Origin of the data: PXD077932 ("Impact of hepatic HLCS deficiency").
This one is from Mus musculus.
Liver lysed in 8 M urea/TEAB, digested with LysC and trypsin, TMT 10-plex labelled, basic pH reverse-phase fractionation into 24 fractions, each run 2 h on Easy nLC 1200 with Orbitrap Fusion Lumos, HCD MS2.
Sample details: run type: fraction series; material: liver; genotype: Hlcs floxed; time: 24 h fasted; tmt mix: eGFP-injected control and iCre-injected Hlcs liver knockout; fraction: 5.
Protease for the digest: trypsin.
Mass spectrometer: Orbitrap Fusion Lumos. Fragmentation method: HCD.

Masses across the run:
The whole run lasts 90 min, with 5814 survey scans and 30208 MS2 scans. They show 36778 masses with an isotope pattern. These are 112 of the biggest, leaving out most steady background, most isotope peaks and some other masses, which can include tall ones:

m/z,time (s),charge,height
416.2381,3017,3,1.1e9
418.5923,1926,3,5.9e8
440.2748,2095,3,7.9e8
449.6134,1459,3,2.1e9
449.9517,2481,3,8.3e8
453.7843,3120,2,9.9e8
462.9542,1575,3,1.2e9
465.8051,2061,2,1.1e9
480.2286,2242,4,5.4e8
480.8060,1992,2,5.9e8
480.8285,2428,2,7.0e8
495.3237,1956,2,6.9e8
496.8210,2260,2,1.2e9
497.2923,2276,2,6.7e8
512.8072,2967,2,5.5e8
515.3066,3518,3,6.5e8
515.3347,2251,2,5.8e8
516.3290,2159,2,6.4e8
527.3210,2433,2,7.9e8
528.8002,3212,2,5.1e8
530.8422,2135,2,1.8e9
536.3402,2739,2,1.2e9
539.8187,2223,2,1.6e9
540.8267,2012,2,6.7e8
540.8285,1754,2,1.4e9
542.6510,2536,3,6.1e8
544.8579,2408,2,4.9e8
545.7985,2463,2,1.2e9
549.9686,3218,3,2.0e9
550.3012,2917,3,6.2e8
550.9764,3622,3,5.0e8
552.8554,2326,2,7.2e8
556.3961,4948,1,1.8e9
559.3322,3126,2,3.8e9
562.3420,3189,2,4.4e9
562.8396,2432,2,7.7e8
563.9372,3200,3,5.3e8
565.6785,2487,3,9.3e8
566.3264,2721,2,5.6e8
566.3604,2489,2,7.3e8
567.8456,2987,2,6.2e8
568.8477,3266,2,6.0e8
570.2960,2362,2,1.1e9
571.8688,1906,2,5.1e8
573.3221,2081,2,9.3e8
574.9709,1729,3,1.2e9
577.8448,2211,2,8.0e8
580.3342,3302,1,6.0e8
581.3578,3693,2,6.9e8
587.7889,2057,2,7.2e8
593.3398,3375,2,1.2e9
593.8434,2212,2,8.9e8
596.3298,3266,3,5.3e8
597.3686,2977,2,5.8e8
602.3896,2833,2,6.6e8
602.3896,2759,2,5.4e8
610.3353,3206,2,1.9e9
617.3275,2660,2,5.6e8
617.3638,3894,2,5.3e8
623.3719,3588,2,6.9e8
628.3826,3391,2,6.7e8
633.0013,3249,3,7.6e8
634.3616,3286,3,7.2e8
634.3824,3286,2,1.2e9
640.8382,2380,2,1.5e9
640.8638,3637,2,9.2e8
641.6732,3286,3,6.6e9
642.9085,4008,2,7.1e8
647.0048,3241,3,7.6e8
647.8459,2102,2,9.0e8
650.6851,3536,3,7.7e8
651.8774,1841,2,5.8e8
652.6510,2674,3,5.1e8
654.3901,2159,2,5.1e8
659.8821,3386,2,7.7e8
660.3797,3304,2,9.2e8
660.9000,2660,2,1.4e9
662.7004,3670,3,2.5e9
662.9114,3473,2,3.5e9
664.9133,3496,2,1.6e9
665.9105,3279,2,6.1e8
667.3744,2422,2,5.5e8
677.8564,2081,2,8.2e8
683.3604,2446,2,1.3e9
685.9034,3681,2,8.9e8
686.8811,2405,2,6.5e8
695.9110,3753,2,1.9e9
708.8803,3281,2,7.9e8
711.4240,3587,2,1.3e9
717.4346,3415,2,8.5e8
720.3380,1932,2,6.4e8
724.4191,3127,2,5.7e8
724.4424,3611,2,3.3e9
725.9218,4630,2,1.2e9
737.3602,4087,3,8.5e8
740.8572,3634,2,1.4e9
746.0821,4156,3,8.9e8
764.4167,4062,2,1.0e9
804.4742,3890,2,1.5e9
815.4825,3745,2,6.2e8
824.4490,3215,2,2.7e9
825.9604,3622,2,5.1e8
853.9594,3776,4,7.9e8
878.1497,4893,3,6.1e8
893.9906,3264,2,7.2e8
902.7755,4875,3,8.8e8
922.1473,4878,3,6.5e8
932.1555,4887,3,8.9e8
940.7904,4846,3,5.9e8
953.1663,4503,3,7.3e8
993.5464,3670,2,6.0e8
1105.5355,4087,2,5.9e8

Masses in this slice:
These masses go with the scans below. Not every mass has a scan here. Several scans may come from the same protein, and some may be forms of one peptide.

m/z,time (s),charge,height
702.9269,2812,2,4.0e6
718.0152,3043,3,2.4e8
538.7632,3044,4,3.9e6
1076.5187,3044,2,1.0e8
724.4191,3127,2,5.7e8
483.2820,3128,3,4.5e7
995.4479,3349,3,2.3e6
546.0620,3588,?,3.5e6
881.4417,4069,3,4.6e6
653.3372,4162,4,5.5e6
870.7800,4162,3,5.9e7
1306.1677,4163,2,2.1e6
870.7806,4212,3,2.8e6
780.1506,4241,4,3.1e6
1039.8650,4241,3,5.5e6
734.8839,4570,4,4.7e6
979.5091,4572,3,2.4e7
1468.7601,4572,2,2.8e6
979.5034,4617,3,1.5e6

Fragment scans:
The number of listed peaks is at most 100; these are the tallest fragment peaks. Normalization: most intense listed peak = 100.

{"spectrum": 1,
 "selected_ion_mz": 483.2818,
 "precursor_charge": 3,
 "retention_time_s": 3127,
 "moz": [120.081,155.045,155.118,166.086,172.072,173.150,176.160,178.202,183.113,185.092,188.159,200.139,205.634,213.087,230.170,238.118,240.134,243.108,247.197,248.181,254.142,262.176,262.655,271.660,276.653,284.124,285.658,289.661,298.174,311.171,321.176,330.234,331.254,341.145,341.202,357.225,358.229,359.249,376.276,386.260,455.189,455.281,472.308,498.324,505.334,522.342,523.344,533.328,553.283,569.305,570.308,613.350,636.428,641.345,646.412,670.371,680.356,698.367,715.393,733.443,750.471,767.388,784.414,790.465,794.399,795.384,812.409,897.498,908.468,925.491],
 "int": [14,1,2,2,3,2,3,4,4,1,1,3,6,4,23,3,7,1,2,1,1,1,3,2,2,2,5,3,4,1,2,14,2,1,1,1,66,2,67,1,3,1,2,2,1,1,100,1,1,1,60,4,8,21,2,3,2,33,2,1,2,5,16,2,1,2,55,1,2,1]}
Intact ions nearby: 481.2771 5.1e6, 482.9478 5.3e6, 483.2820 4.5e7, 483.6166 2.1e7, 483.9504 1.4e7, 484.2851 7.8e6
Peak annotations: 376.276 = y1 +K(+229.16), 523.344 = y2 +F, 262.176 = y2++, 636.428 = y3 +I, 750.471 = y4 +N, 358.229 = b1 +(+229.16)-Q, 455.281 = b2 +P, 570.308 = b3 +D, 641.345 = b4 +A, 698.367 = b5 +G, 812.409 = b6 +N, 925.491 = b7 +I, 359.249 = y1-NH3, 505.334 = y2-H2O, 733.443 = y4-NH3, 790.465 = y5-NH3, 553.283 = b3-NH3, 680.356 = b5-H2O, 794.399 = b6-H2O, 795.384 = b6-NH3, 908.468 = b7-NH3, 330.234 = a1, 613.350 = a4, 670.371 = a5, 784.414 = a6, 897.498 = a7, 172.072 = internal-GN, 185.092 = internal-PD-CO, 213.087 = internal-PD, 243.108 = internal-AGN, 284.124 = internal-PDA, 341.145 = internal-PDAG, 455.189 = internal-PDAGN, 120.081 = immonium F, 230.170 = cleaved tag
Leading candidate: (+229.16)-QPDAGNIFK(+229.16)
P(correct): 99%
Source protein: Regucalcin (Rgn, Q64374)

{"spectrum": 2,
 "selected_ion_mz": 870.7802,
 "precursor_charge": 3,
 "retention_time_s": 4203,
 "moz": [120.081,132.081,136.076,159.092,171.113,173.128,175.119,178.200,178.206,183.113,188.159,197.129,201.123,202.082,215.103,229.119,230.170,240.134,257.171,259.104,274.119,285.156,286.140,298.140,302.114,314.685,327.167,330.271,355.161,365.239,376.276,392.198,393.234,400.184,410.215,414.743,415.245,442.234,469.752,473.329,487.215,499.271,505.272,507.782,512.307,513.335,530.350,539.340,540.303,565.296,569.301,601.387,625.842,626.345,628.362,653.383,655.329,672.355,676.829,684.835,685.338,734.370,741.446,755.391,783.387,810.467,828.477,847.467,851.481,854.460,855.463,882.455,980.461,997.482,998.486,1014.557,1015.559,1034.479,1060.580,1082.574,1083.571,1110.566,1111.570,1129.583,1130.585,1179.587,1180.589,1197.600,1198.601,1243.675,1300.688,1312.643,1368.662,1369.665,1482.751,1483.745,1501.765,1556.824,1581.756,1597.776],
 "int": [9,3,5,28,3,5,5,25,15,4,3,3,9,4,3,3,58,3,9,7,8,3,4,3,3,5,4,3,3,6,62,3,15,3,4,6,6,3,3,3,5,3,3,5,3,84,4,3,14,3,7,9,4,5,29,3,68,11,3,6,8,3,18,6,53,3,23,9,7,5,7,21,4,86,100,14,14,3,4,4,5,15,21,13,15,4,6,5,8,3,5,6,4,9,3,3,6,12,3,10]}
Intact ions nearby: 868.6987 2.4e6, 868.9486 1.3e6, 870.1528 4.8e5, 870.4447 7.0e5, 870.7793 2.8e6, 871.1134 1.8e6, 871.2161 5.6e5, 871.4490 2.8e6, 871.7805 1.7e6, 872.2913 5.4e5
Peak annotations: 376.276 = y1 +K(+229.16), 513.335 = y2 +H, 257.171 = y2++, 628.362 = y3 +D, 314.685 = y3++, 741.446 = y4 +L, 828.477 = y5 +S, 414.743 = y5++, 1014.557 = y6 +W, 507.782 = y6++, 1129.583 = y7 +D, 565.296 = y7++, 393.234 = b1 +(+229.16)-Y, 540.303 = b2 +F, 655.329 = b3 +D, 783.387 = b4 +Q, 882.455 = b5 +V, 997.482 = b6 +D, 1110.566 = b7 +I, 1197.600 = b8 +S, 1368.662 = b10 +NG, 810.467 = y5-H2O, 499.271 = y6-NH3++, 1111.570 = y7-H2O, 1482.751 = y11-H2O, 1483.745 = y11-NH3, 980.461 = b6-NH3, 1179.587 = b8-H2O, 365.239 = a1, 512.307 = a2, 755.391 = a4, 854.460 = a5, 1082.574 = a7, 171.113 = internal-GL, 173.128 = internal-IS-CO, 183.113 = internal-IS-H2O, 201.123 = internal-IS, 202.082 = internal-SN, 215.103 = internal-VD, 229.119 = internal-DI, 259.104 = internal-SNG, 274.119 = internal-WS, 285.156 = internal-NGL, 286.140 = internal-GLD, 302.114 = internal-DW, 400.184 = internal-NGLD, 120.081 = immonium F, 136.076 = immonium Y, 159.092 = immonium W, 230.170 = cleaved tag, 415.245 = y5++ 13C, 998.486 = b6 13C, 1015.559 = y6 13C, 1130.585 = y7 13C
Leading candidate: (+229.16)-YFDQVDISNGLDWSLDHK(+229.16)
P(correct): 99%
Source protein: Regucalcin (Rgn, Q64374)

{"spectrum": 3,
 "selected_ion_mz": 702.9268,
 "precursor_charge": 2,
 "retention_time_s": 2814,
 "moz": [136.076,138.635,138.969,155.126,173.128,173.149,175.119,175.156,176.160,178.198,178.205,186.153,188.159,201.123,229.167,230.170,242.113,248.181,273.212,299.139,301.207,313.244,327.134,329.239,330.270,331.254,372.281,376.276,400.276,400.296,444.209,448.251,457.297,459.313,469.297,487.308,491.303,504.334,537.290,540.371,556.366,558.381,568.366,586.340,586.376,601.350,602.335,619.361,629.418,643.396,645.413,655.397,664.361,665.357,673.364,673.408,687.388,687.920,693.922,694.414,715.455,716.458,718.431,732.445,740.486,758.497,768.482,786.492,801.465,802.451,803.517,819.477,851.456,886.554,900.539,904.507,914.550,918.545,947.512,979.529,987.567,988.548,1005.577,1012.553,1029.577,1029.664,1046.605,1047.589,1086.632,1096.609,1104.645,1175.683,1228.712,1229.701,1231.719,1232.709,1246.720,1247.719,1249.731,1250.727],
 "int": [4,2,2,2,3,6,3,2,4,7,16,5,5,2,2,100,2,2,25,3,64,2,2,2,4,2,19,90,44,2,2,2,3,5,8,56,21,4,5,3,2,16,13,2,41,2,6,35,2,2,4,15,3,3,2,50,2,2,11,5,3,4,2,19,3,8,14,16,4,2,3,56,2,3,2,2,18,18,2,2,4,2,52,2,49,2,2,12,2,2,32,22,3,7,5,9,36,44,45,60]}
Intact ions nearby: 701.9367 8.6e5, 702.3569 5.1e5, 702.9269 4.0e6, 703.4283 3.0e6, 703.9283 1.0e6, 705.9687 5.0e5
Peak annotations: 376.276 = y1 +K(+229.16), 491.303 = y2 +D, 619.361 = y3 +Q, 732.445 = y4 +I, 819.477 = y5 +S, 918.545 = y6 +V, 1005.577 = y7 +S, 1104.645 = y8 +V, 301.207 = b1 +(+229.16)-A, 400.276 = b2 +V, 487.308 = b3 +S, 586.376 = b4 +V, 673.408 = b5 +S, 786.492 = b6 +I, 914.550 = b7 +Q, 1029.577 = b8 +D, 601.350 = y3-H2O, 602.335 = y3-NH3, 801.465 = y5-H2O, 802.451 = y5-NH3, 900.539 = y6-H2O, 987.567 = y7-H2O, 988.548 = y7-NH3, 1086.632 = y8-H2O, 469.297 = b3-H2O, 568.366 = b4-H2O, 655.397 = b5-H2O, 768.482 = b6-H2O, 1012.553 = b8-NH3, 273.212 = a1, 372.281 = a2, 459.313 = a3, 558.381 = a4, 645.413 = a5, 758.497 = a6, 886.554 = a7, 693.922 = prec-H2O++, 694.414 = prec-NH3++, 173.128 = internal-SI-CO, 201.123 = internal-SI, 444.209 = internal-SIQD, 230.170 = cleaved tag
Leading candidate: (+229.16)-AVSVSIQDK(+229.16)
P(correct): 99%
Source protein: Protein PBDC1 (Pbdc1, Q9D0B6)

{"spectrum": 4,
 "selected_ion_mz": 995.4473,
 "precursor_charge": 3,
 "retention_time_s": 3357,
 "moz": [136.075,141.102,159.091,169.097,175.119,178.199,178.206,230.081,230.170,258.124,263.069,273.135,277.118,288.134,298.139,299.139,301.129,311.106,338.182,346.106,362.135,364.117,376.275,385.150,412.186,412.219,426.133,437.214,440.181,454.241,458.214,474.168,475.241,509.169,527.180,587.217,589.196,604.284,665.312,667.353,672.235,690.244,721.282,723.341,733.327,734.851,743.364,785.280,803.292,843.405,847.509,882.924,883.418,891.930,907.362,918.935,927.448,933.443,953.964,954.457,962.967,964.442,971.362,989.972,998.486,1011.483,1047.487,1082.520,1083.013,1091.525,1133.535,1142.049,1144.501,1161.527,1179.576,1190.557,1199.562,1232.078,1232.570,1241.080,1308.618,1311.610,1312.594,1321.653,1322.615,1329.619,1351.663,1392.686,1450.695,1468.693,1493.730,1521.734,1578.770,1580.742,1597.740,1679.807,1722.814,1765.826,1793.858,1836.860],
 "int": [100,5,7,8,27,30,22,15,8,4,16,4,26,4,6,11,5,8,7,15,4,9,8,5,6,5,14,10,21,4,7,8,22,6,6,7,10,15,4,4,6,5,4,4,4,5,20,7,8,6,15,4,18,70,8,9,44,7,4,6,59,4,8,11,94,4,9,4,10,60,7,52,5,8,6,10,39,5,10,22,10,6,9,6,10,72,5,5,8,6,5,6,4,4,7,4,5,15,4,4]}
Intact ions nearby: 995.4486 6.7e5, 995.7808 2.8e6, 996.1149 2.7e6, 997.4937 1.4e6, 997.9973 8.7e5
Peak annotations: 175.119 = y1 +R, 338.182 = y2 +Y, 475.241 = y3 +H, 604.284 = y4 +E, 733.327 = y5 +E, 933.443 = y7 +SL, 1047.487 = y8 +N, 1161.527 = y9 +N, 1232.570 = y10 +A, 1329.619 = y11 +P, 665.312 = y11++, 743.364 = y12++ +R, 843.405 = y14++ +AE, 891.930 = y15++ +P, 927.448 = y16++ +A, 962.967 = y17++ +A, 998.486 = y18++ +A, 1091.525 = y19++ +W, 1142.049 = y20++ +T, 1199.562 = y21++ +D, 277.118 = b2 +(+42.01)-AY, 440.181 = b3 +Y, 587.217 = b4 +M(+15.99), 803.292 = b6 +DT, 458.214 = y3-NH3, 1144.501 = y9-NH3, 1311.610 = y11-H2O, 1312.594 = y11-NH3, 1468.693 = y12-NH3, 734.851 = y12-NH3++, 1597.740 = y13-NH3, 1765.826 = y15-NH3, 882.924 = y15-H2O++, 883.418 = y15-NH3++, 1836.860 = y16-NH3, 918.935 = y16-NH3++, 953.964 = y17-H2O++, 954.457 = y17-NH3++, 989.972 = y18-NH3++, 1082.520 = y19-H2O++, 1083.013 = y19-NH3++, 1133.535 = y20-NH3++, 1190.557 = y21-H2O++, 785.280 = b6-H2O, 971.362 = b7-H2O, 412.186 = a3, 141.102 = internal-AP-CO, 169.097 = internal-AP, 258.124 = internal-WA, 263.069 = internal-M(+15.99)D, 273.135 = internal-HY-CO, 288.134 = internal-TW, 298.139 = internal-PAE, 301.129 = internal-HY, 311.106 = internal-YM(+15.99), 346.106 = internal-M(+15.99)DT-H2O, 364.117 = internal-M(+15.99)DT, 426.133 = internal-YM(+15.99)D, 454.241 = internal-PAER, 474.168 = internal-YYM(+15.99), 527.180 = internal-YM(+15.99)DT, 589.196 = internal-YYM(+15.99)D, 136.075 = immonium Y, 159.091 = immonium W
Leading candidate: (+42.01)-AYYM(+15.99)DTWAAAPAERPANNSLEEHYR
P(correct): 99%
Source protein: Isoform 2 of Protein mono-ADP-ribosyltransferase PARP9 (Parp9, Q8CAS9-2)

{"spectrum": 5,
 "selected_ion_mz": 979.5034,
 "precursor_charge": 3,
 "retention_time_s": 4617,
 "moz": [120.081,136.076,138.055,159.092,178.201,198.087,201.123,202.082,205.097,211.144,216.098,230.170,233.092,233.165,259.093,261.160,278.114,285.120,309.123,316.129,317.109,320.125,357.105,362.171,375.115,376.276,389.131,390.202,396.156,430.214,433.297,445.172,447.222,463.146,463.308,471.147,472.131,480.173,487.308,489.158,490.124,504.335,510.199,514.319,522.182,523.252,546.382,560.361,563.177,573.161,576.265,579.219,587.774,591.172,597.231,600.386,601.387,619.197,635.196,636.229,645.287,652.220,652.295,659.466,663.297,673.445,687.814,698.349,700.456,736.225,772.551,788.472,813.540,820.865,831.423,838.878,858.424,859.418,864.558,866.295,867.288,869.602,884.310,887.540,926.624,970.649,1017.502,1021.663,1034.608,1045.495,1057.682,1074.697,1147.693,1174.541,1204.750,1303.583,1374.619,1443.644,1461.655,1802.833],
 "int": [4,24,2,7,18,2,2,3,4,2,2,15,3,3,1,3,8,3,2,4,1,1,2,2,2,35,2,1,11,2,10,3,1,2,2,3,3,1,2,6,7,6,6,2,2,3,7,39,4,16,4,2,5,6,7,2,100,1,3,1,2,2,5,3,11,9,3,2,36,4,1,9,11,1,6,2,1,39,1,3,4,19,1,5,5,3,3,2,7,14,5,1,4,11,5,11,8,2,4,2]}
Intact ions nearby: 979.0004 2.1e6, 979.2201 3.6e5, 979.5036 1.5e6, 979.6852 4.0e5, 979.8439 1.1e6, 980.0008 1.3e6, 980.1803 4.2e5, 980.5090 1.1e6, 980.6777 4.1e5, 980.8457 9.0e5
Peak annotations: 376.276 = y1 +K(+229.16), 463.308 = y2 +S, 560.361 = y3 +P, 673.445 = y4 +I, 788.472 = y5 +D, 887.540 = y6 +V, 1034.608 = y7 +F, 1147.693 = y8 +L, 390.202 = b1 +(+229.16)-C(+57.02), 447.222 = b2 +G, 576.265 = b3 +E, 663.297 = b4 +S, 859.418 = b6 +PV, 1045.495 = b7 +W, 1174.541 = b8 +E, 1303.583 = b9 +E, 1374.619 = b10 +A, 1461.655 = b11 +S, 645.287 = b4-H2O, 1443.644 = b11-H2O, 831.423 = a6, 1017.502 = a7, 362.171 = internal-FVD, 445.172 = internal-WEE, 120.081 = immonium F, 159.092 = immonium W, 230.170 = cleaved tag
Leading candidate: (+229.16)-C(+57.02)GESPVWEEASQSLLFVDIPSK(+229.16)
P(correct): 90%
Source protein: Regucalcin (Rgn, Q64374)

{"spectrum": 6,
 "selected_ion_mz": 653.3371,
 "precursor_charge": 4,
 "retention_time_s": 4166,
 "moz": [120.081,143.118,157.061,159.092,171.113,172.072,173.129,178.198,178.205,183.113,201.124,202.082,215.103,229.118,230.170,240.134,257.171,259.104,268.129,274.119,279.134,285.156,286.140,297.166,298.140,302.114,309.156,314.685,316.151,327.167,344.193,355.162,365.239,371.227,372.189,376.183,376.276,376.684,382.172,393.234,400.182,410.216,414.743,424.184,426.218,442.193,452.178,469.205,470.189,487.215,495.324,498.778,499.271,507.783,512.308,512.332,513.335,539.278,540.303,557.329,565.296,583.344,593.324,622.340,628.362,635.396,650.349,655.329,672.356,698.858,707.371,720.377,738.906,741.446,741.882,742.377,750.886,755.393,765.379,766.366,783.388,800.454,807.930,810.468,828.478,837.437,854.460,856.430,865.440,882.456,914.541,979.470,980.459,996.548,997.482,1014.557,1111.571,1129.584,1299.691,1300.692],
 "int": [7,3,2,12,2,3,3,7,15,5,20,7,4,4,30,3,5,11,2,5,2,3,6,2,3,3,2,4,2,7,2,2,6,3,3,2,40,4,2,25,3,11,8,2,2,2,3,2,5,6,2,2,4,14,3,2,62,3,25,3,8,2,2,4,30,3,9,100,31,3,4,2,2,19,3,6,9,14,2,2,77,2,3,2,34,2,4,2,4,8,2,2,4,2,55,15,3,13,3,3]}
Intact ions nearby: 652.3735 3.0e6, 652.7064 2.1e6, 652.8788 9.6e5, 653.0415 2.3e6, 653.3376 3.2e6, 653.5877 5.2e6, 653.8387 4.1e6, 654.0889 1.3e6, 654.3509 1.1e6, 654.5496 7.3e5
The same neutral mass as scan 2, at another charge. The peaks in common include scan 2's y3++, y4, y5, y5++, y6, y6++, y7 and y7++.
Peak annotations: 376.276 = y1 +K(+229.16), 513.335 = y2 +H, 257.171 = y2++, 628.362 = y3 +D, 314.685 = y3++, 741.446 = y4 +L, 371.227 = y4++, 828.478 = y5 +S, 414.743 = y5++, 1014.557 = y6 +W, 507.783 = y6++, 1129.584 = y7 +D, 565.296 = y7++, 1299.691 = y9 +GL, 650.349 = y9++, 707.371 = y10++ +N, 750.886 = y11++ +S, 393.234 = b1 +(+229.16)-Y, 540.303 = b2 +F, 655.329 = b3 +D, 783.388 = b4 +Q, 882.456 = b5 +V, 997.482 = b6 +D, 495.324 = y2-H2O, 810.468 = y5-H2O, 996.548 = y6-H2O, 498.778 = y6-H2O++, 499.271 = y6-NH3++, 1111.571 = y7-H2O, 698.858 = y10-NH3++, 741.882 = y11-H2O++, 742.377 = y11-NH3++, 856.430 = y13-NH3++, 765.379 = b4-H2O, 766.366 = b4-NH3, 979.470 = b6-H2O, 980.459 = b6-NH3, 365.239 = a1, 512.308 = a2, 755.393 = a4, 854.460 = a5, 143.118 = internal-GL-CO, 171.113 = internal-GL, 172.072 = internal-NG, 173.129 = internal-IS-CO, 183.113 = internal-IS-H2O, 201.124 = internal-IS, 202.082 = internal-SN, 215.103 = internal-VD, 229.118 = internal-DI, 259.104 = internal-SNG, 274.119 = internal-WS, 285.156 = internal-NGL, 286.140 = internal-GLD, 298.140 = internal-DIS-H2O, 302.114 = internal-DW, 316.151 = internal-DIS, 372.189 = internal-ISNG, 400.182 = internal-NGLD, 120.081 = immonium F, 159.092 = immonium W, 230.170 = cleaved tag, 1300.692 = y9 13C
Leading candidate: (+229.16)-YFDQVDISNGLDWSLDHK(+229.16)
P(correct): 99%
Source protein: Regucalcin (Rgn, Q64374)

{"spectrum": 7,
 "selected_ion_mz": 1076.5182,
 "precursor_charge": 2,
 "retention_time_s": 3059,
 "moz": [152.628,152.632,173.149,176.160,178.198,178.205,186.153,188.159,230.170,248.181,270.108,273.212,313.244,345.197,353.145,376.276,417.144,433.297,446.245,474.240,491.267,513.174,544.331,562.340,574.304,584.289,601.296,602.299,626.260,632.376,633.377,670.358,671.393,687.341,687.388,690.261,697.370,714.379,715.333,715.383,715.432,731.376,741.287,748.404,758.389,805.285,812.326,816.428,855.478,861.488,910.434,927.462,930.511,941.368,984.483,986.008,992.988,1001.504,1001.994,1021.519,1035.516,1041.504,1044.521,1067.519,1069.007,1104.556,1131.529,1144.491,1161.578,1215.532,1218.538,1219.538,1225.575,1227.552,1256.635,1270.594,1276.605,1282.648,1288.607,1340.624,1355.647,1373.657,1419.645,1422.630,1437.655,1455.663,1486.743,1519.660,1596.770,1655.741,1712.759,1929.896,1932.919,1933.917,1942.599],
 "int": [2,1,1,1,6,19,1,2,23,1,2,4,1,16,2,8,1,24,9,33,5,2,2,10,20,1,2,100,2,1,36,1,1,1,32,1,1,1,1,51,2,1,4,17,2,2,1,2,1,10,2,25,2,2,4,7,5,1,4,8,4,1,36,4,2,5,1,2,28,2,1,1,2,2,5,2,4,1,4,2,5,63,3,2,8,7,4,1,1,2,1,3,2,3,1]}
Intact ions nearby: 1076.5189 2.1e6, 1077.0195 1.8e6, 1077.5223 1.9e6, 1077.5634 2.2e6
Peak annotations: 376.276 = y1 +K(+229.16), 433.297 = y2 +G, 562.340 = y3 +E, 633.377 = y4 +A, 748.404 = y5 +D, 861.488 = y6 +I, 1021.519 = y7 +C(+57.02), 1225.575 = y9 +GM(+15.99), 1437.655 = y11 +PD, 345.197 = b1 +(+229.16)-D, 474.240 = b2 +E, 602.299 = b3 +Q, 715.383 = b4 +I, 927.462 = b6 +PD, 984.483 = b7 +G, 1131.529 = b8 +M(+15.99), 1519.660 = b11 +C(+57.02)ID, 544.331 = y3-H2O, 731.376 = y5-NH3, 1104.556 = y8-CH4SO, 1161.578 = y9-CH4SO, 1276.605 = y10-CH4SO, 1373.657 = y11-CH4SO, 1419.645 = y11-H2O, 1486.743 = y12-CH4SO, 584.289 = b3-H2O, 697.370 = b4-H2O, 910.434 = b6-NH3, 1227.552 = b9-CH4SO, 1455.663 = b11-CH4SO, 1655.741 = b13-CH4SO, 1712.759 = b14-CH4SO, 446.245 = a2, 574.304 = a3, 687.388 = a4, 1044.521 = prec-CH4SO++, 1067.519 = prec-H2O++, 270.108 = internal-PDG, 417.144 = internal-PDGM(+15.99), 690.261 = internal-PDGM(+15.99)C(+57.02)I, 230.170 = cleaved tag
Leading candidate: (+229.16)-DEQIPDGM(+15.99)C(+57.02)IDAEGK(+229.16)
P(correct): 99%
Source protein: Regucalcin (Rgn, Q64374)

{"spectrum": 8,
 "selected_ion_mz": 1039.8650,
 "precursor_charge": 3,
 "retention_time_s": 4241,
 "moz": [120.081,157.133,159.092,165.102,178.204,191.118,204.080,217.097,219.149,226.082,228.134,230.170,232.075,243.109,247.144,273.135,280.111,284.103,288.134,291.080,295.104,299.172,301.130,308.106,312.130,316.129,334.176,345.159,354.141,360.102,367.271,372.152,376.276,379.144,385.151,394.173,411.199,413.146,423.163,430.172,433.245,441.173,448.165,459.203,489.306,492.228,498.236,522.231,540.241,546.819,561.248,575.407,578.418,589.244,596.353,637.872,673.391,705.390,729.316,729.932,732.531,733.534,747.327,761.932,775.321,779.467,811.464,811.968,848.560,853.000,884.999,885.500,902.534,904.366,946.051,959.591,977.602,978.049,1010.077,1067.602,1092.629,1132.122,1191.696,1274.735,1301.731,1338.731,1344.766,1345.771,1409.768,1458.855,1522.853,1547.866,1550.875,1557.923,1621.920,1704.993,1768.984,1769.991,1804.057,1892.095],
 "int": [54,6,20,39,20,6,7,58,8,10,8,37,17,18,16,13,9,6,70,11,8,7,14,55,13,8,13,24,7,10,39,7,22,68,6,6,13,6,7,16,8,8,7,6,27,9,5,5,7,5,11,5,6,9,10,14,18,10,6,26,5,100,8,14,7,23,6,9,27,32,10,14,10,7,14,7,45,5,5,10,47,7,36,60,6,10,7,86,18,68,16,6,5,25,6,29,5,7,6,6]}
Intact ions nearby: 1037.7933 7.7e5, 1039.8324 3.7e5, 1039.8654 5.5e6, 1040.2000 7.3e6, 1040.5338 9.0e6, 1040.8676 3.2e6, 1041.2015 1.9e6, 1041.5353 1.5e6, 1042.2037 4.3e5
Peak annotations: 376.276 = y1 +K(+229.16), 733.534 = y2 +K(+229.16), 367.271 = y2++, 848.560 = y3 +D, 977.602 = y4 +E, 489.306 = y4++, 1092.629 = y5 +D, 546.819 = y5++, 1191.696 = y6 +V, 596.353 = y6++, 1338.731 = y7 +M(+15.99), 1409.768 = y8 +A, 705.390 = y8++, 1522.853 = y9 +L, 761.932 = y9++, 1621.920 = y10 +V, 811.464 = y10++, 1768.984 = y11 +F, 884.999 = y11++, 978.049 = y13++ +SV, 308.106 = b2 +FC(+57.02), 379.144 = b3 +A, 492.228 = b4 +L, 959.591 = y4-H2O, 1274.735 = y7-CH4SO, 1345.771 = y8-CH4SO, 673.391 = y8-CH4SO++, 1458.855 = y9-CH4SO, 729.932 = y9-CH4SO++, 1557.923 = y10-CH4SO, 779.467 = y10-CH4SO++, 1704.993 = y11-CH4SO, 853.000 = y11-CH4SO++, 1804.057 = y12-CH4SO, 946.051 = y13-CH4SO++, 589.244 = b5-NH3, 775.321 = b6-NH3, 904.366 = b7-NH3, 280.111 = a2, 299.172 = internal-ALN, 334.176 = internal-SVF, 345.159 = internal-C(+57.02)AL, 354.141 = internal-ENQ-H2O, 360.102 = internal-DED, 372.152 = internal-ENQ, 430.172 = internal-NWE, 433.245 = internal-SVFV, 459.203 = internal-C(+57.02)ALN, 120.081 = immonium F, 159.092 = immonium W, 230.170 = cleaved tag, 811.968 = y10++ 13C, 885.500 = y11++ 13C, 1769.991 = y11 13C
Leading candidate: FC(+57.02)ALNWENQSVFVLAM(+15.99)VDEDK(+229.16)K(+229.16)
P(correct): 99%
Source protein: Regucalcin (Rgn, Q64374)

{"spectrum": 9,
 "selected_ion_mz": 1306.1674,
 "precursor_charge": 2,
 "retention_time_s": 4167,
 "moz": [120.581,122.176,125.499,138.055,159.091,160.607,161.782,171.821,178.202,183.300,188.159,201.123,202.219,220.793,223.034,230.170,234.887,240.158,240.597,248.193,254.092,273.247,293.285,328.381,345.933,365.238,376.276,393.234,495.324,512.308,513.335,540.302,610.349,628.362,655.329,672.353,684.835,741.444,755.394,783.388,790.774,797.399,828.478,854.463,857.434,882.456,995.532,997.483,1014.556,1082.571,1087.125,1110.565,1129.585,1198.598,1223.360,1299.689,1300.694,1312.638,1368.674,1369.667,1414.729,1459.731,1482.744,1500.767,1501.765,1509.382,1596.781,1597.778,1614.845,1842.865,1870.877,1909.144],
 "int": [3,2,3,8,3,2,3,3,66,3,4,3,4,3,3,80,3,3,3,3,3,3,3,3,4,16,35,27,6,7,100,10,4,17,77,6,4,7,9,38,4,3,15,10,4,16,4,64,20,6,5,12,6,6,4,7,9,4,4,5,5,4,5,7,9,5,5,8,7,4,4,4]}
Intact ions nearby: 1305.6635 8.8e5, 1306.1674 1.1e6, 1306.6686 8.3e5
Against scan 6, this peptide measures about 1.00 Da heavier. Recurring here: that scan's y1, y2, y3, y4, y5, y6, y7 and y9.
Peak annotations: 376.276 = y1 +K(+229.16), 513.335 = y2 +H, 628.362 = y3 +D, 741.444 = y4 +L, 828.478 = y5 +S, 1014.556 = y6 +W, 1129.585 = y7 +D, 1299.689 = y9 +GL, 1414.729 = y10 +N(+0.98), 1614.845 = y12 +IS, 393.234 = b1 +(+229.16)-Y, 540.302 = b2 +F, 655.329 = b3 +D, 783.388 = b4 +Q, 882.456 = b5 +V, 997.483 = b6 +D, 1110.565 = b7 +I, 1312.638 = b9 +SN(+0.98), 1482.744 = b11 +GL, 1870.877 = b14 +DWS, 495.324 = y2-H2O, 610.349 = y3-H2O, 365.238 = a1, 512.308 = a2, 755.394 = a4, 854.463 = a5, 1082.571 = a7, 1842.865 = a14, 201.123 = internal-IS, 159.091 = immonium W, 230.170 = cleaved tag, 1300.694 = y9 13C
Leading candidate: (+229.16)-YFDQVDISN(+0.98)GLDWSLDHK(+229.16)
P(correct): 55%
Alternative assignments: (+229.16)-YFDQVDISNGLDWSLDHK(+229.16) isolated at M+1 (confidence 35%)
Source protein: Regucalcin (Rgn, Q64374)

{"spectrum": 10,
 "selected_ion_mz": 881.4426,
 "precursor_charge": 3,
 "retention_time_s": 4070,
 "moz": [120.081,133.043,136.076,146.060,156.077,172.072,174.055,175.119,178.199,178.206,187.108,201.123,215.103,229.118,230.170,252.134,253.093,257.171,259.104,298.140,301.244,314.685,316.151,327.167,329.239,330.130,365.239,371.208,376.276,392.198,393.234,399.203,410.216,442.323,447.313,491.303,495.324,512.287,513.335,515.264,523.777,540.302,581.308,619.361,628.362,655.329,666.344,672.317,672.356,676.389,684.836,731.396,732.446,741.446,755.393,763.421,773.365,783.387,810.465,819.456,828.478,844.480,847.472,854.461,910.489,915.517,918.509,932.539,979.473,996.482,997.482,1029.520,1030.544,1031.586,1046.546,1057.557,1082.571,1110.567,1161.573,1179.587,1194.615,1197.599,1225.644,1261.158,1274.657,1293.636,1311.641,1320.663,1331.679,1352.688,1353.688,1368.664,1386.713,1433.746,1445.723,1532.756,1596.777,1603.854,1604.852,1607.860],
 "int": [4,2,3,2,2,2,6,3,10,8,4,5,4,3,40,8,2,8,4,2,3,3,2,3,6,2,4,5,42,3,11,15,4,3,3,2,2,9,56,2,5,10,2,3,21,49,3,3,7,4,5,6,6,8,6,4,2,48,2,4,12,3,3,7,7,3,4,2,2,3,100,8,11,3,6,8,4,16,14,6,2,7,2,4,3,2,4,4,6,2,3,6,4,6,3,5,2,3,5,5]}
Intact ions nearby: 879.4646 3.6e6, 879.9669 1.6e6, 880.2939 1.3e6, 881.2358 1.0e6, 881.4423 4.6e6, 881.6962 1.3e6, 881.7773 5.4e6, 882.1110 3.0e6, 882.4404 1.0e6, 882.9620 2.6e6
Compared with scan 6, this peptide measures about 31.99 Da heavier. Recurring here: scan 6's b6, y1, y2, y2++, y3, y3++, y4 and y5. Moved by the same mass, divided by the ion's charge: scan 6's y6 to 1046.546, y6++ to 523.777, y7 to 1161.573, y9 to 1331.679, y9++ to 666.344.
Peak annotations: 376.276 = y1 +K(+229.16), 513.335 = y2 +H, 257.171 = y2++, 628.362 = y3 +D, 314.685 = y3++, 741.446 = y4 +L, 828.478 = y5 +S, 1046.546 = y6 +W(+31.99), 523.777 = y6++, 1161.573 = y7 +D, 1274.657 = y8 +L, 1331.679 = y9 +G, 666.344 = y9++, 1445.723 = y10 +N, 1532.756 = y11 +S, 393.234 = b1 +(+229.16)-Y, 540.302 = b2 +F, 655.329 = b3 +D, 783.387 = b4 +Q, 997.482 = b6 +VD, 1110.567 = b7 +I, 1197.599 = b8 +S, 1311.641 = b9 +N, 1368.664 = b10 +G, 1596.777 = b12 +LD, 495.324 = y2-H2O, 810.465 = y5-H2O, 1029.520 = y6-NH3, 515.264 = y6-NH3++, 979.473 = b6-H2O, 1179.587 = b8-H2O, 1293.636 = b9-H2O, 365.239 = a1, 755.393 = a4, 1082.571 = a7, 172.072 = internal-NG, 187.108 = internal-VD-CO, 201.123 = internal-IS, 215.103 = internal-VD, 229.118 = internal-DI, 253.093 = internal-DH, 259.104 = internal-SNG, 298.140 = internal-DIS-H2O, 316.151 = internal-DIS, 120.081 = immonium F, 136.076 = immonium Y, 230.170 = cleaved tag
Leading candidate: (+229.16)-YFDQVDISNGLDW(+31.99)SLDHK(+229.16)
P(correct): 90%
Source protein: Regucalcin (Rgn, Q64374)

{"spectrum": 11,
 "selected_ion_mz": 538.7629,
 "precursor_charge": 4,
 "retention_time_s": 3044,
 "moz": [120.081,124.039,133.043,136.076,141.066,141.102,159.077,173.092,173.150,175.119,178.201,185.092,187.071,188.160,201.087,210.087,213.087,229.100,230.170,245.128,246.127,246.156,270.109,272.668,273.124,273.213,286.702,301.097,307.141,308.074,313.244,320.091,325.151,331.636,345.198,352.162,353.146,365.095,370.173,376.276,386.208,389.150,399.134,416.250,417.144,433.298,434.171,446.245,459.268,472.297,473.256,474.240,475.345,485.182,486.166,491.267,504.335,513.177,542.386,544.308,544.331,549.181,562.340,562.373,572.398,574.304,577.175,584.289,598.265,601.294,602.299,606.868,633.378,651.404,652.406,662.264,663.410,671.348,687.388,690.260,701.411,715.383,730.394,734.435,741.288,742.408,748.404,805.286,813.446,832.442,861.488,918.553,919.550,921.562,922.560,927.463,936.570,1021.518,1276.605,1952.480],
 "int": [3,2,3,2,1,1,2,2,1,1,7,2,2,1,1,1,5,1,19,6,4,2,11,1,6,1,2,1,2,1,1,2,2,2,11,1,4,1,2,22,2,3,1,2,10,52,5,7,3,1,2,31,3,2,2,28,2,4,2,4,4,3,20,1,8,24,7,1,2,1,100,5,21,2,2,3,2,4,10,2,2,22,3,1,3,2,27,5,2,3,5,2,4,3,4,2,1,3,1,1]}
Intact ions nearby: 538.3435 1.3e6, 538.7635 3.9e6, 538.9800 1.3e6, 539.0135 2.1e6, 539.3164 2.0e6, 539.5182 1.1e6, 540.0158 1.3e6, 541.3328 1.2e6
The same neutral mass as scan 7, in a different charge state and at about the same time. Recurring here: that scan's b6, y1, y2, y3, y4, y5, y6 and y7.
Peak annotations: 376.276 = y1 +K(+229.16), 433.298 = y2 +G, 562.340 = y3 +E, 633.378 = y4 +A, 748.404 = y5 +D, 861.488 = y6 +I, 1021.518 = y7 +C(+57.02), 345.198 = b1 +(+229.16)-D, 474.240 = b2 +E, 602.299 = b3 +Q, 715.383 = b4 +I, 927.463 = b6 +PD, 544.331 = y3-H2O, 272.668 = y3-H2O++, 730.394 = y5-H2O, 1276.605 = y10-CH4SO, 584.289 = b3-H2O, 446.245 = a2, 574.304 = a3, 687.388 = a4, 159.077 = internal-DA-CO, 173.092 = internal-AE-CO, 185.092 = internal-PD-CO, 187.071 = internal-DA, 201.087 = internal-AE, 213.087 = internal-PD, 270.109 = internal-PDG, 308.074 = internal-M(+15.99)C(+57.02), 320.091 = internal-DGM(+15.99), 365.095 = internal-GM(+15.99)C(+57.02), 389.150 = internal-C(+57.02)ID, 417.144 = internal-PDGM(+15.99), 577.175 = internal-PDGM(+15.99)C(+57.02), 690.260 = internal-PDGM(+15.99)C(+57.02)I, 133.043 = immonium C(cam), 230.170 = cleaved tag
Leading candidate: (+229.16)-DEQIPDGM(+15.99)C(+57.02)IDAEGK(+229.16)
P(correct): 99%
Source protein: Regucalcin (Rgn, Q64374)

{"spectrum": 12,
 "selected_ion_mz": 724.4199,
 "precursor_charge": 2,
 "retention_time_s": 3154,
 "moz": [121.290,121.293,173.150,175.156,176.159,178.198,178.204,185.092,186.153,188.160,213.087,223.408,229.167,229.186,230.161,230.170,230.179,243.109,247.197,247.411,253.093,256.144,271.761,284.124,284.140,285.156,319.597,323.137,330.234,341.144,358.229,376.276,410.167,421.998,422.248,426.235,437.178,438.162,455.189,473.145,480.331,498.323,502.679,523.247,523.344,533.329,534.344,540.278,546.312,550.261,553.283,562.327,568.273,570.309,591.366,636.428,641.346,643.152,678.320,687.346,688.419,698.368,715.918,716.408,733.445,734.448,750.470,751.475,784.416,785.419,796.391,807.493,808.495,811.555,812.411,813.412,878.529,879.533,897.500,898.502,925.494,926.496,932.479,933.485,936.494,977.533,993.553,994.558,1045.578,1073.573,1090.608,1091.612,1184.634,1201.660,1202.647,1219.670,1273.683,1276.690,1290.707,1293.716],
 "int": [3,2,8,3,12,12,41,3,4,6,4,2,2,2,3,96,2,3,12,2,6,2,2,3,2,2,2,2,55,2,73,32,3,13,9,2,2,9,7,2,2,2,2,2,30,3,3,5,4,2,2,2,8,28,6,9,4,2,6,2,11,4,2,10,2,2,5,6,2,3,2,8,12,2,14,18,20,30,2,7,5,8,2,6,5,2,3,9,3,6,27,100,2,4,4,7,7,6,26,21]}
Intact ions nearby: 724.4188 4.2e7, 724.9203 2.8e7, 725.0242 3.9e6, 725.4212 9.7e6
The same neutral mass as scan 1, in a different charge state and at about the same time. Recurring here: scan 1's b4, b5, b6, b7, y1, y2, y3 and y4.
Peak annotations: 376.276 = y1 +K(+229.16), 523.344 = y2 +F, 636.428 = y3 +I, 750.470 = y4 +N, 807.493 = y5 +G, 878.529 = y6 +A, 993.553 = y7 +D, 1090.608 = y8 +P, 358.229 = b1 +(+229.16)-Q, 570.309 = b3 +PD, 641.346 = b4 +A, 698.368 = b5 +G, 812.411 = b6 +N, 925.494 = b7 +I, 733.445 = y4-NH3, 553.283 = b3-NH3, 330.234 = a1, 784.416 = a6, 897.500 = a7, 243.109 = internal-AGN, 284.124 = internal-PDA, 285.156 = internal-GNI, 341.144 = internal-PDAG, 455.189 = internal-PDAGN, 568.273 = internal-PDAGNI, 230.170 = cleaved tag
Leading candidate: (+229.16)-QPDAGNIFK(+229.16)
P(correct): 99%
Source protein: Regucalcin (Rgn, Q64374)

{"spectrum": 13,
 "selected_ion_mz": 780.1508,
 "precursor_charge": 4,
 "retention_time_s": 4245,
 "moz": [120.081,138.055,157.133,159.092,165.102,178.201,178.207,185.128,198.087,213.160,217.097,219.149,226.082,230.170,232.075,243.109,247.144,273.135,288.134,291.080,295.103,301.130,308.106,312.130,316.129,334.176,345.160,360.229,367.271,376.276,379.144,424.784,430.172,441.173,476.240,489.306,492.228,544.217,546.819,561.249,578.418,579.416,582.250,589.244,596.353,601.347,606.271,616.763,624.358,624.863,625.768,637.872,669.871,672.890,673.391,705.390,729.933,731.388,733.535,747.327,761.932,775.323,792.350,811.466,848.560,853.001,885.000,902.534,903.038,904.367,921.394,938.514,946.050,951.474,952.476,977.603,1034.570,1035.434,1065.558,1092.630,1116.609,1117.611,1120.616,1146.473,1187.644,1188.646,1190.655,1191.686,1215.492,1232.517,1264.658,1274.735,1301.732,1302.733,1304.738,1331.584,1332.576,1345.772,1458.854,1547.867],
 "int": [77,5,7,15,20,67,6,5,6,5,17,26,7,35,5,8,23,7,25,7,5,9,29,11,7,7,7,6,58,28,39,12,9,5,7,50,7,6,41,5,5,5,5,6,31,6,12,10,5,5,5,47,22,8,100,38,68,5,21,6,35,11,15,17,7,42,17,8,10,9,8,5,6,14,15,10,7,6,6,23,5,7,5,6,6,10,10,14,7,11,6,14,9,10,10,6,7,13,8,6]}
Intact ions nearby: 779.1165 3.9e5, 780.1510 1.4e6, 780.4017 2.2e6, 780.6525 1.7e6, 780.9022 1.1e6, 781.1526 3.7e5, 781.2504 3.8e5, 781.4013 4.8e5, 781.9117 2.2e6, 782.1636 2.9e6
The same neutral mass as scan 8, at another charge and at about the same time. Shared peaks include scan 8's y4++, y5, y5++, y6++, y8++, y9++, y10++ and y11++.
Peak annotations: 376.276 = y1 +K(+229.16), 733.535 = y2 +K(+229.16), 367.271 = y2++, 848.560 = y3 +D, 424.784 = y3++, 977.603 = y4 +E, 489.306 = y4++, 1092.630 = y5 +D, 546.819 = y5++, 596.353 = y6++ +V, 669.871 = y7++ +M(+15.99), 705.390 = y8++ +A, 761.932 = y9++ +L, 811.466 = y10++ +V, 885.000 = y11++ +F, 308.106 = b2 +FC(+57.02), 379.144 = b3 +A, 492.228 = b4 +L, 606.271 = b5 +N, 792.350 = b6 +W, 921.394 = b7 +E, 1035.434 = b8 +N, 1274.735 = y7-CH4SO, 637.872 = y7-CH4SO++, 1345.772 = y8-CH4SO, 673.391 = y8-CH4SO++, 1458.854 = y9-CH4SO, 729.933 = y9-CH4SO++, 853.001 = y11-CH4SO++, 589.244 = b5-NH3, 775.323 = b6-NH3, 904.367 = b7-NH3, 1146.473 = b9-NH3, 1232.517 = b10-H2O, 1331.584 = b11-H2O, 1332.576 = b11-NH3, 157.133 = internal-AL-CO, 185.128 = internal-AL, 213.160 = internal-VL, 219.149 = internal-VF-CO, 232.075 = internal-C(+57.02)A, 243.109 = internal-NQ, 247.144 = internal-VF, 273.135 = internal-NW-CO, 288.134 = internal-WE-CO, 301.130 = internal-NW, 316.129 = internal-WE, 334.176 = internal-SVF, 345.160 = internal-C(+57.02)AL, 360.229 = internal-FVL, 430.172 = internal-NWE, 544.217 = internal-NWEN, 120.081 = immonium F, 159.092 = immonium W, 230.170 = cleaved tag
Leading candidate: FC(+57.02)ALNWENQSVFVLAM(+15.99)VDEDK(+229.16)K(+229.16)
P(correct): 99%
Source protein: Regucalcin (Rgn, Q64374)

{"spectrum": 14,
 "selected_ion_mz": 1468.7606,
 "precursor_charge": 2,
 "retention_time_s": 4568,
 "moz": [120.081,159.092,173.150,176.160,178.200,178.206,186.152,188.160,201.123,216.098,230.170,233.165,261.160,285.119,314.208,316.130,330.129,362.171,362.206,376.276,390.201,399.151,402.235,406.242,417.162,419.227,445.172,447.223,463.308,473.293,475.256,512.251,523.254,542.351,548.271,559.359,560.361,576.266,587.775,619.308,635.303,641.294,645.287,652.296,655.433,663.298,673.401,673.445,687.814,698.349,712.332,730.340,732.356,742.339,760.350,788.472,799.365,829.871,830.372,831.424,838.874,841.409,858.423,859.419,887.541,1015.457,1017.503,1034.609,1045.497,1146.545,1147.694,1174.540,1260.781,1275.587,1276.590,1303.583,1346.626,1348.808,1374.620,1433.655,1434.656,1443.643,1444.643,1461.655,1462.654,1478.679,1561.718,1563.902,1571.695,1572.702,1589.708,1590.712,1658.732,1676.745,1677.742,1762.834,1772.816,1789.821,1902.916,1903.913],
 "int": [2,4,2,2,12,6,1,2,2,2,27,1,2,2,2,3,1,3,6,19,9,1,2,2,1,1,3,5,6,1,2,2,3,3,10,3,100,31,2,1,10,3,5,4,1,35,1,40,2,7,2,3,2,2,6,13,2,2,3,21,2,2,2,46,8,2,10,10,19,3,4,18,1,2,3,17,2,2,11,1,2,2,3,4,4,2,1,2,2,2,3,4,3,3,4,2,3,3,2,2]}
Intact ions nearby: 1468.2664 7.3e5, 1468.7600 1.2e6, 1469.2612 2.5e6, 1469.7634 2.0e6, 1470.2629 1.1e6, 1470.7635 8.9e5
The same neutral mass as scan 5, in a different charge state. Shared peaks include that scan's y1, y2, y3, y4, y5, y6, y7 and y8.
Peak annotations: 376.276 = y1 +K(+229.16), 463.308 = y2 +S, 560.361 = y3 +P, 673.445 = y4 +I, 788.472 = y5 +D, 887.541 = y6 +V, 1034.609 = y7 +F, 1147.694 = y8 +L, 1260.781 = y9 +L, 390.201 = b1 +(+229.16)-C(+57.02), 447.223 = b2 +G, 576.266 = b3 +E, 663.298 = b4 +S, 760.350 = b5 +P, 859.419 = b6 +V, 1045.497 = b7 +W, 1174.540 = b8 +E, 1303.583 = b9 +E, 1374.620 = b10 +A, 1461.655 = b11 +S, 1589.708 = b12 +Q, 1676.745 = b13 +S, 1789.821 = b14 +L, 1902.916 = b15 +L, 542.351 = y3-H2O, 655.433 = y4-H2O, 645.287 = b4-H2O, 742.339 = b5-H2O, 841.409 = b6-H2O, 1443.643 = b11-H2O, 1571.695 = b12-H2O, 1658.732 = b13-H2O, 1772.816 = b14-NH3, 362.206 = a1, 419.227 = a2, 548.271 = a3, 635.303 = a4, 732.356 = a5, 831.424 = a6, 1017.503 = a7, 1146.545 = a8, 1275.587 = a9, 1346.626 = a10, 1433.655 = a11, 1561.718 = a12, 201.123 = internal-SL, 216.098 = internal-SQ, 233.165 = internal-LF-CO, 261.160 = internal-LF, 314.208 = internal-SLL, 316.130 = internal-WE, 330.129 = internal-EEA, 362.171 = internal-FVD, 417.162 = internal-EEAS, 445.172 = internal-WEE, 475.256 = internal-LFVD, 512.251 = internal-PVWE, 641.294 = internal-PVWEE, 712.332 = internal-PVWEEA, 120.081 = immonium F, 159.092 = immonium W, 230.170 = cleaved tag, 1276.590 = a9 13C, 1434.656 = a11 13C, 1444.643 = b11-H2O 13C, 1462.654 = b11 13C, 1572.702 = b12-H2O 13C, 1590.712 = b12 13C, 1677.742 = b13 13C, 1903.913 = b15 13C
Leading candidate: (+229.16)-C(+57.02)GESPVWEEASQSLLFVDIPSK(+229.16)
P(correct): 99%
Source protein: Regucalcin (Rgn, Q64374)

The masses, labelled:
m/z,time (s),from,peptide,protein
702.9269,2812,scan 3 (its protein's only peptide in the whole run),(+229.16)-AVSVSIQDK(+229.16),Pbdc1 (rests on one peptide)
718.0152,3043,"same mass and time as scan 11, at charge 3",(+229.16)-DEQIPDGM(+15.99)C(+57.02)IDAEGK(+229.16),Rgn
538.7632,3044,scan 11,(+229.16)-DEQIPDGM(+15.99)C(+57.02)IDAEGK(+229.16),Rgn
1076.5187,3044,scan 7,(+229.16)-DEQIPDGM(+15.99)C(+57.02)IDAEGK(+229.16),Rgn
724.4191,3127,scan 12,(+229.16)-QPDAGNIFK(+229.16),Rgn
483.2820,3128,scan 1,(+229.16)-QPDAGNIFK(+229.16),Rgn
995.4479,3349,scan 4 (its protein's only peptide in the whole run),(+42.01)-AYYM(+15.99)DTWAAAPAERPANNSLEEHYR,Parp9 (rests on one peptide)
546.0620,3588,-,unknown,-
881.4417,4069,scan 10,(+229.16)-YFDQVDISNGLDW(+31.99)SLDHK(+229.16),Rgn
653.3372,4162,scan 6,(+229.16)-YFDQVDISNGLDWSLDHK(+229.16),Rgn
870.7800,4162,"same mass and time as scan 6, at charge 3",(+229.16)-YFDQVDISNGLDWSLDHK(+229.16),Rgn
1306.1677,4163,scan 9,(+229.16)-YFDQVDISN(+0.98)GLDWSLDHK(+229.16) (uncertain),Rgn
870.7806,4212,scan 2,(+229.16)-YFDQVDISNGLDWSLDHK(+229.16),Rgn
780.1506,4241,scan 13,FC(+57.02)ALNWENQSVFVLAM(+15.99)VDEDK(+229.16)K(+229.16),Rgn
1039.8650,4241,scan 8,FC(+57.02)ALNWENQSVFVLAM(+15.99)VDEDK(+229.16)K(+229.16),Rgn
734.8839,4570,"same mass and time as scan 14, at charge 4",(+229.16)-C(+57.02)GESPVWEEASQSLLFVDIPSK(+229.16),Rgn
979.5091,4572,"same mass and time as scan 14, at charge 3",(+229.16)-C(+57.02)GESPVWEEASQSLLFVDIPSK(+229.16),Rgn
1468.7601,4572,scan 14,(+229.16)-C(+57.02)GESPVWEEASQSLLFVDIPSK(+229.16),Rgn
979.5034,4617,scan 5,(+229.16)-C(+57.02)GESPVWEEASQSLLFVDIPSK(+229.16),Rgn

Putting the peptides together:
- Scans 1, 2, 5, 6, 7, 8, 9, 10, 11, 12, 13 and 14: 5 peptides of Regucalcin (Rgn, Q64374). These scans cover residues 16-37, 77-98, 146-163, 199-213 and 275-283 of its 299 residues.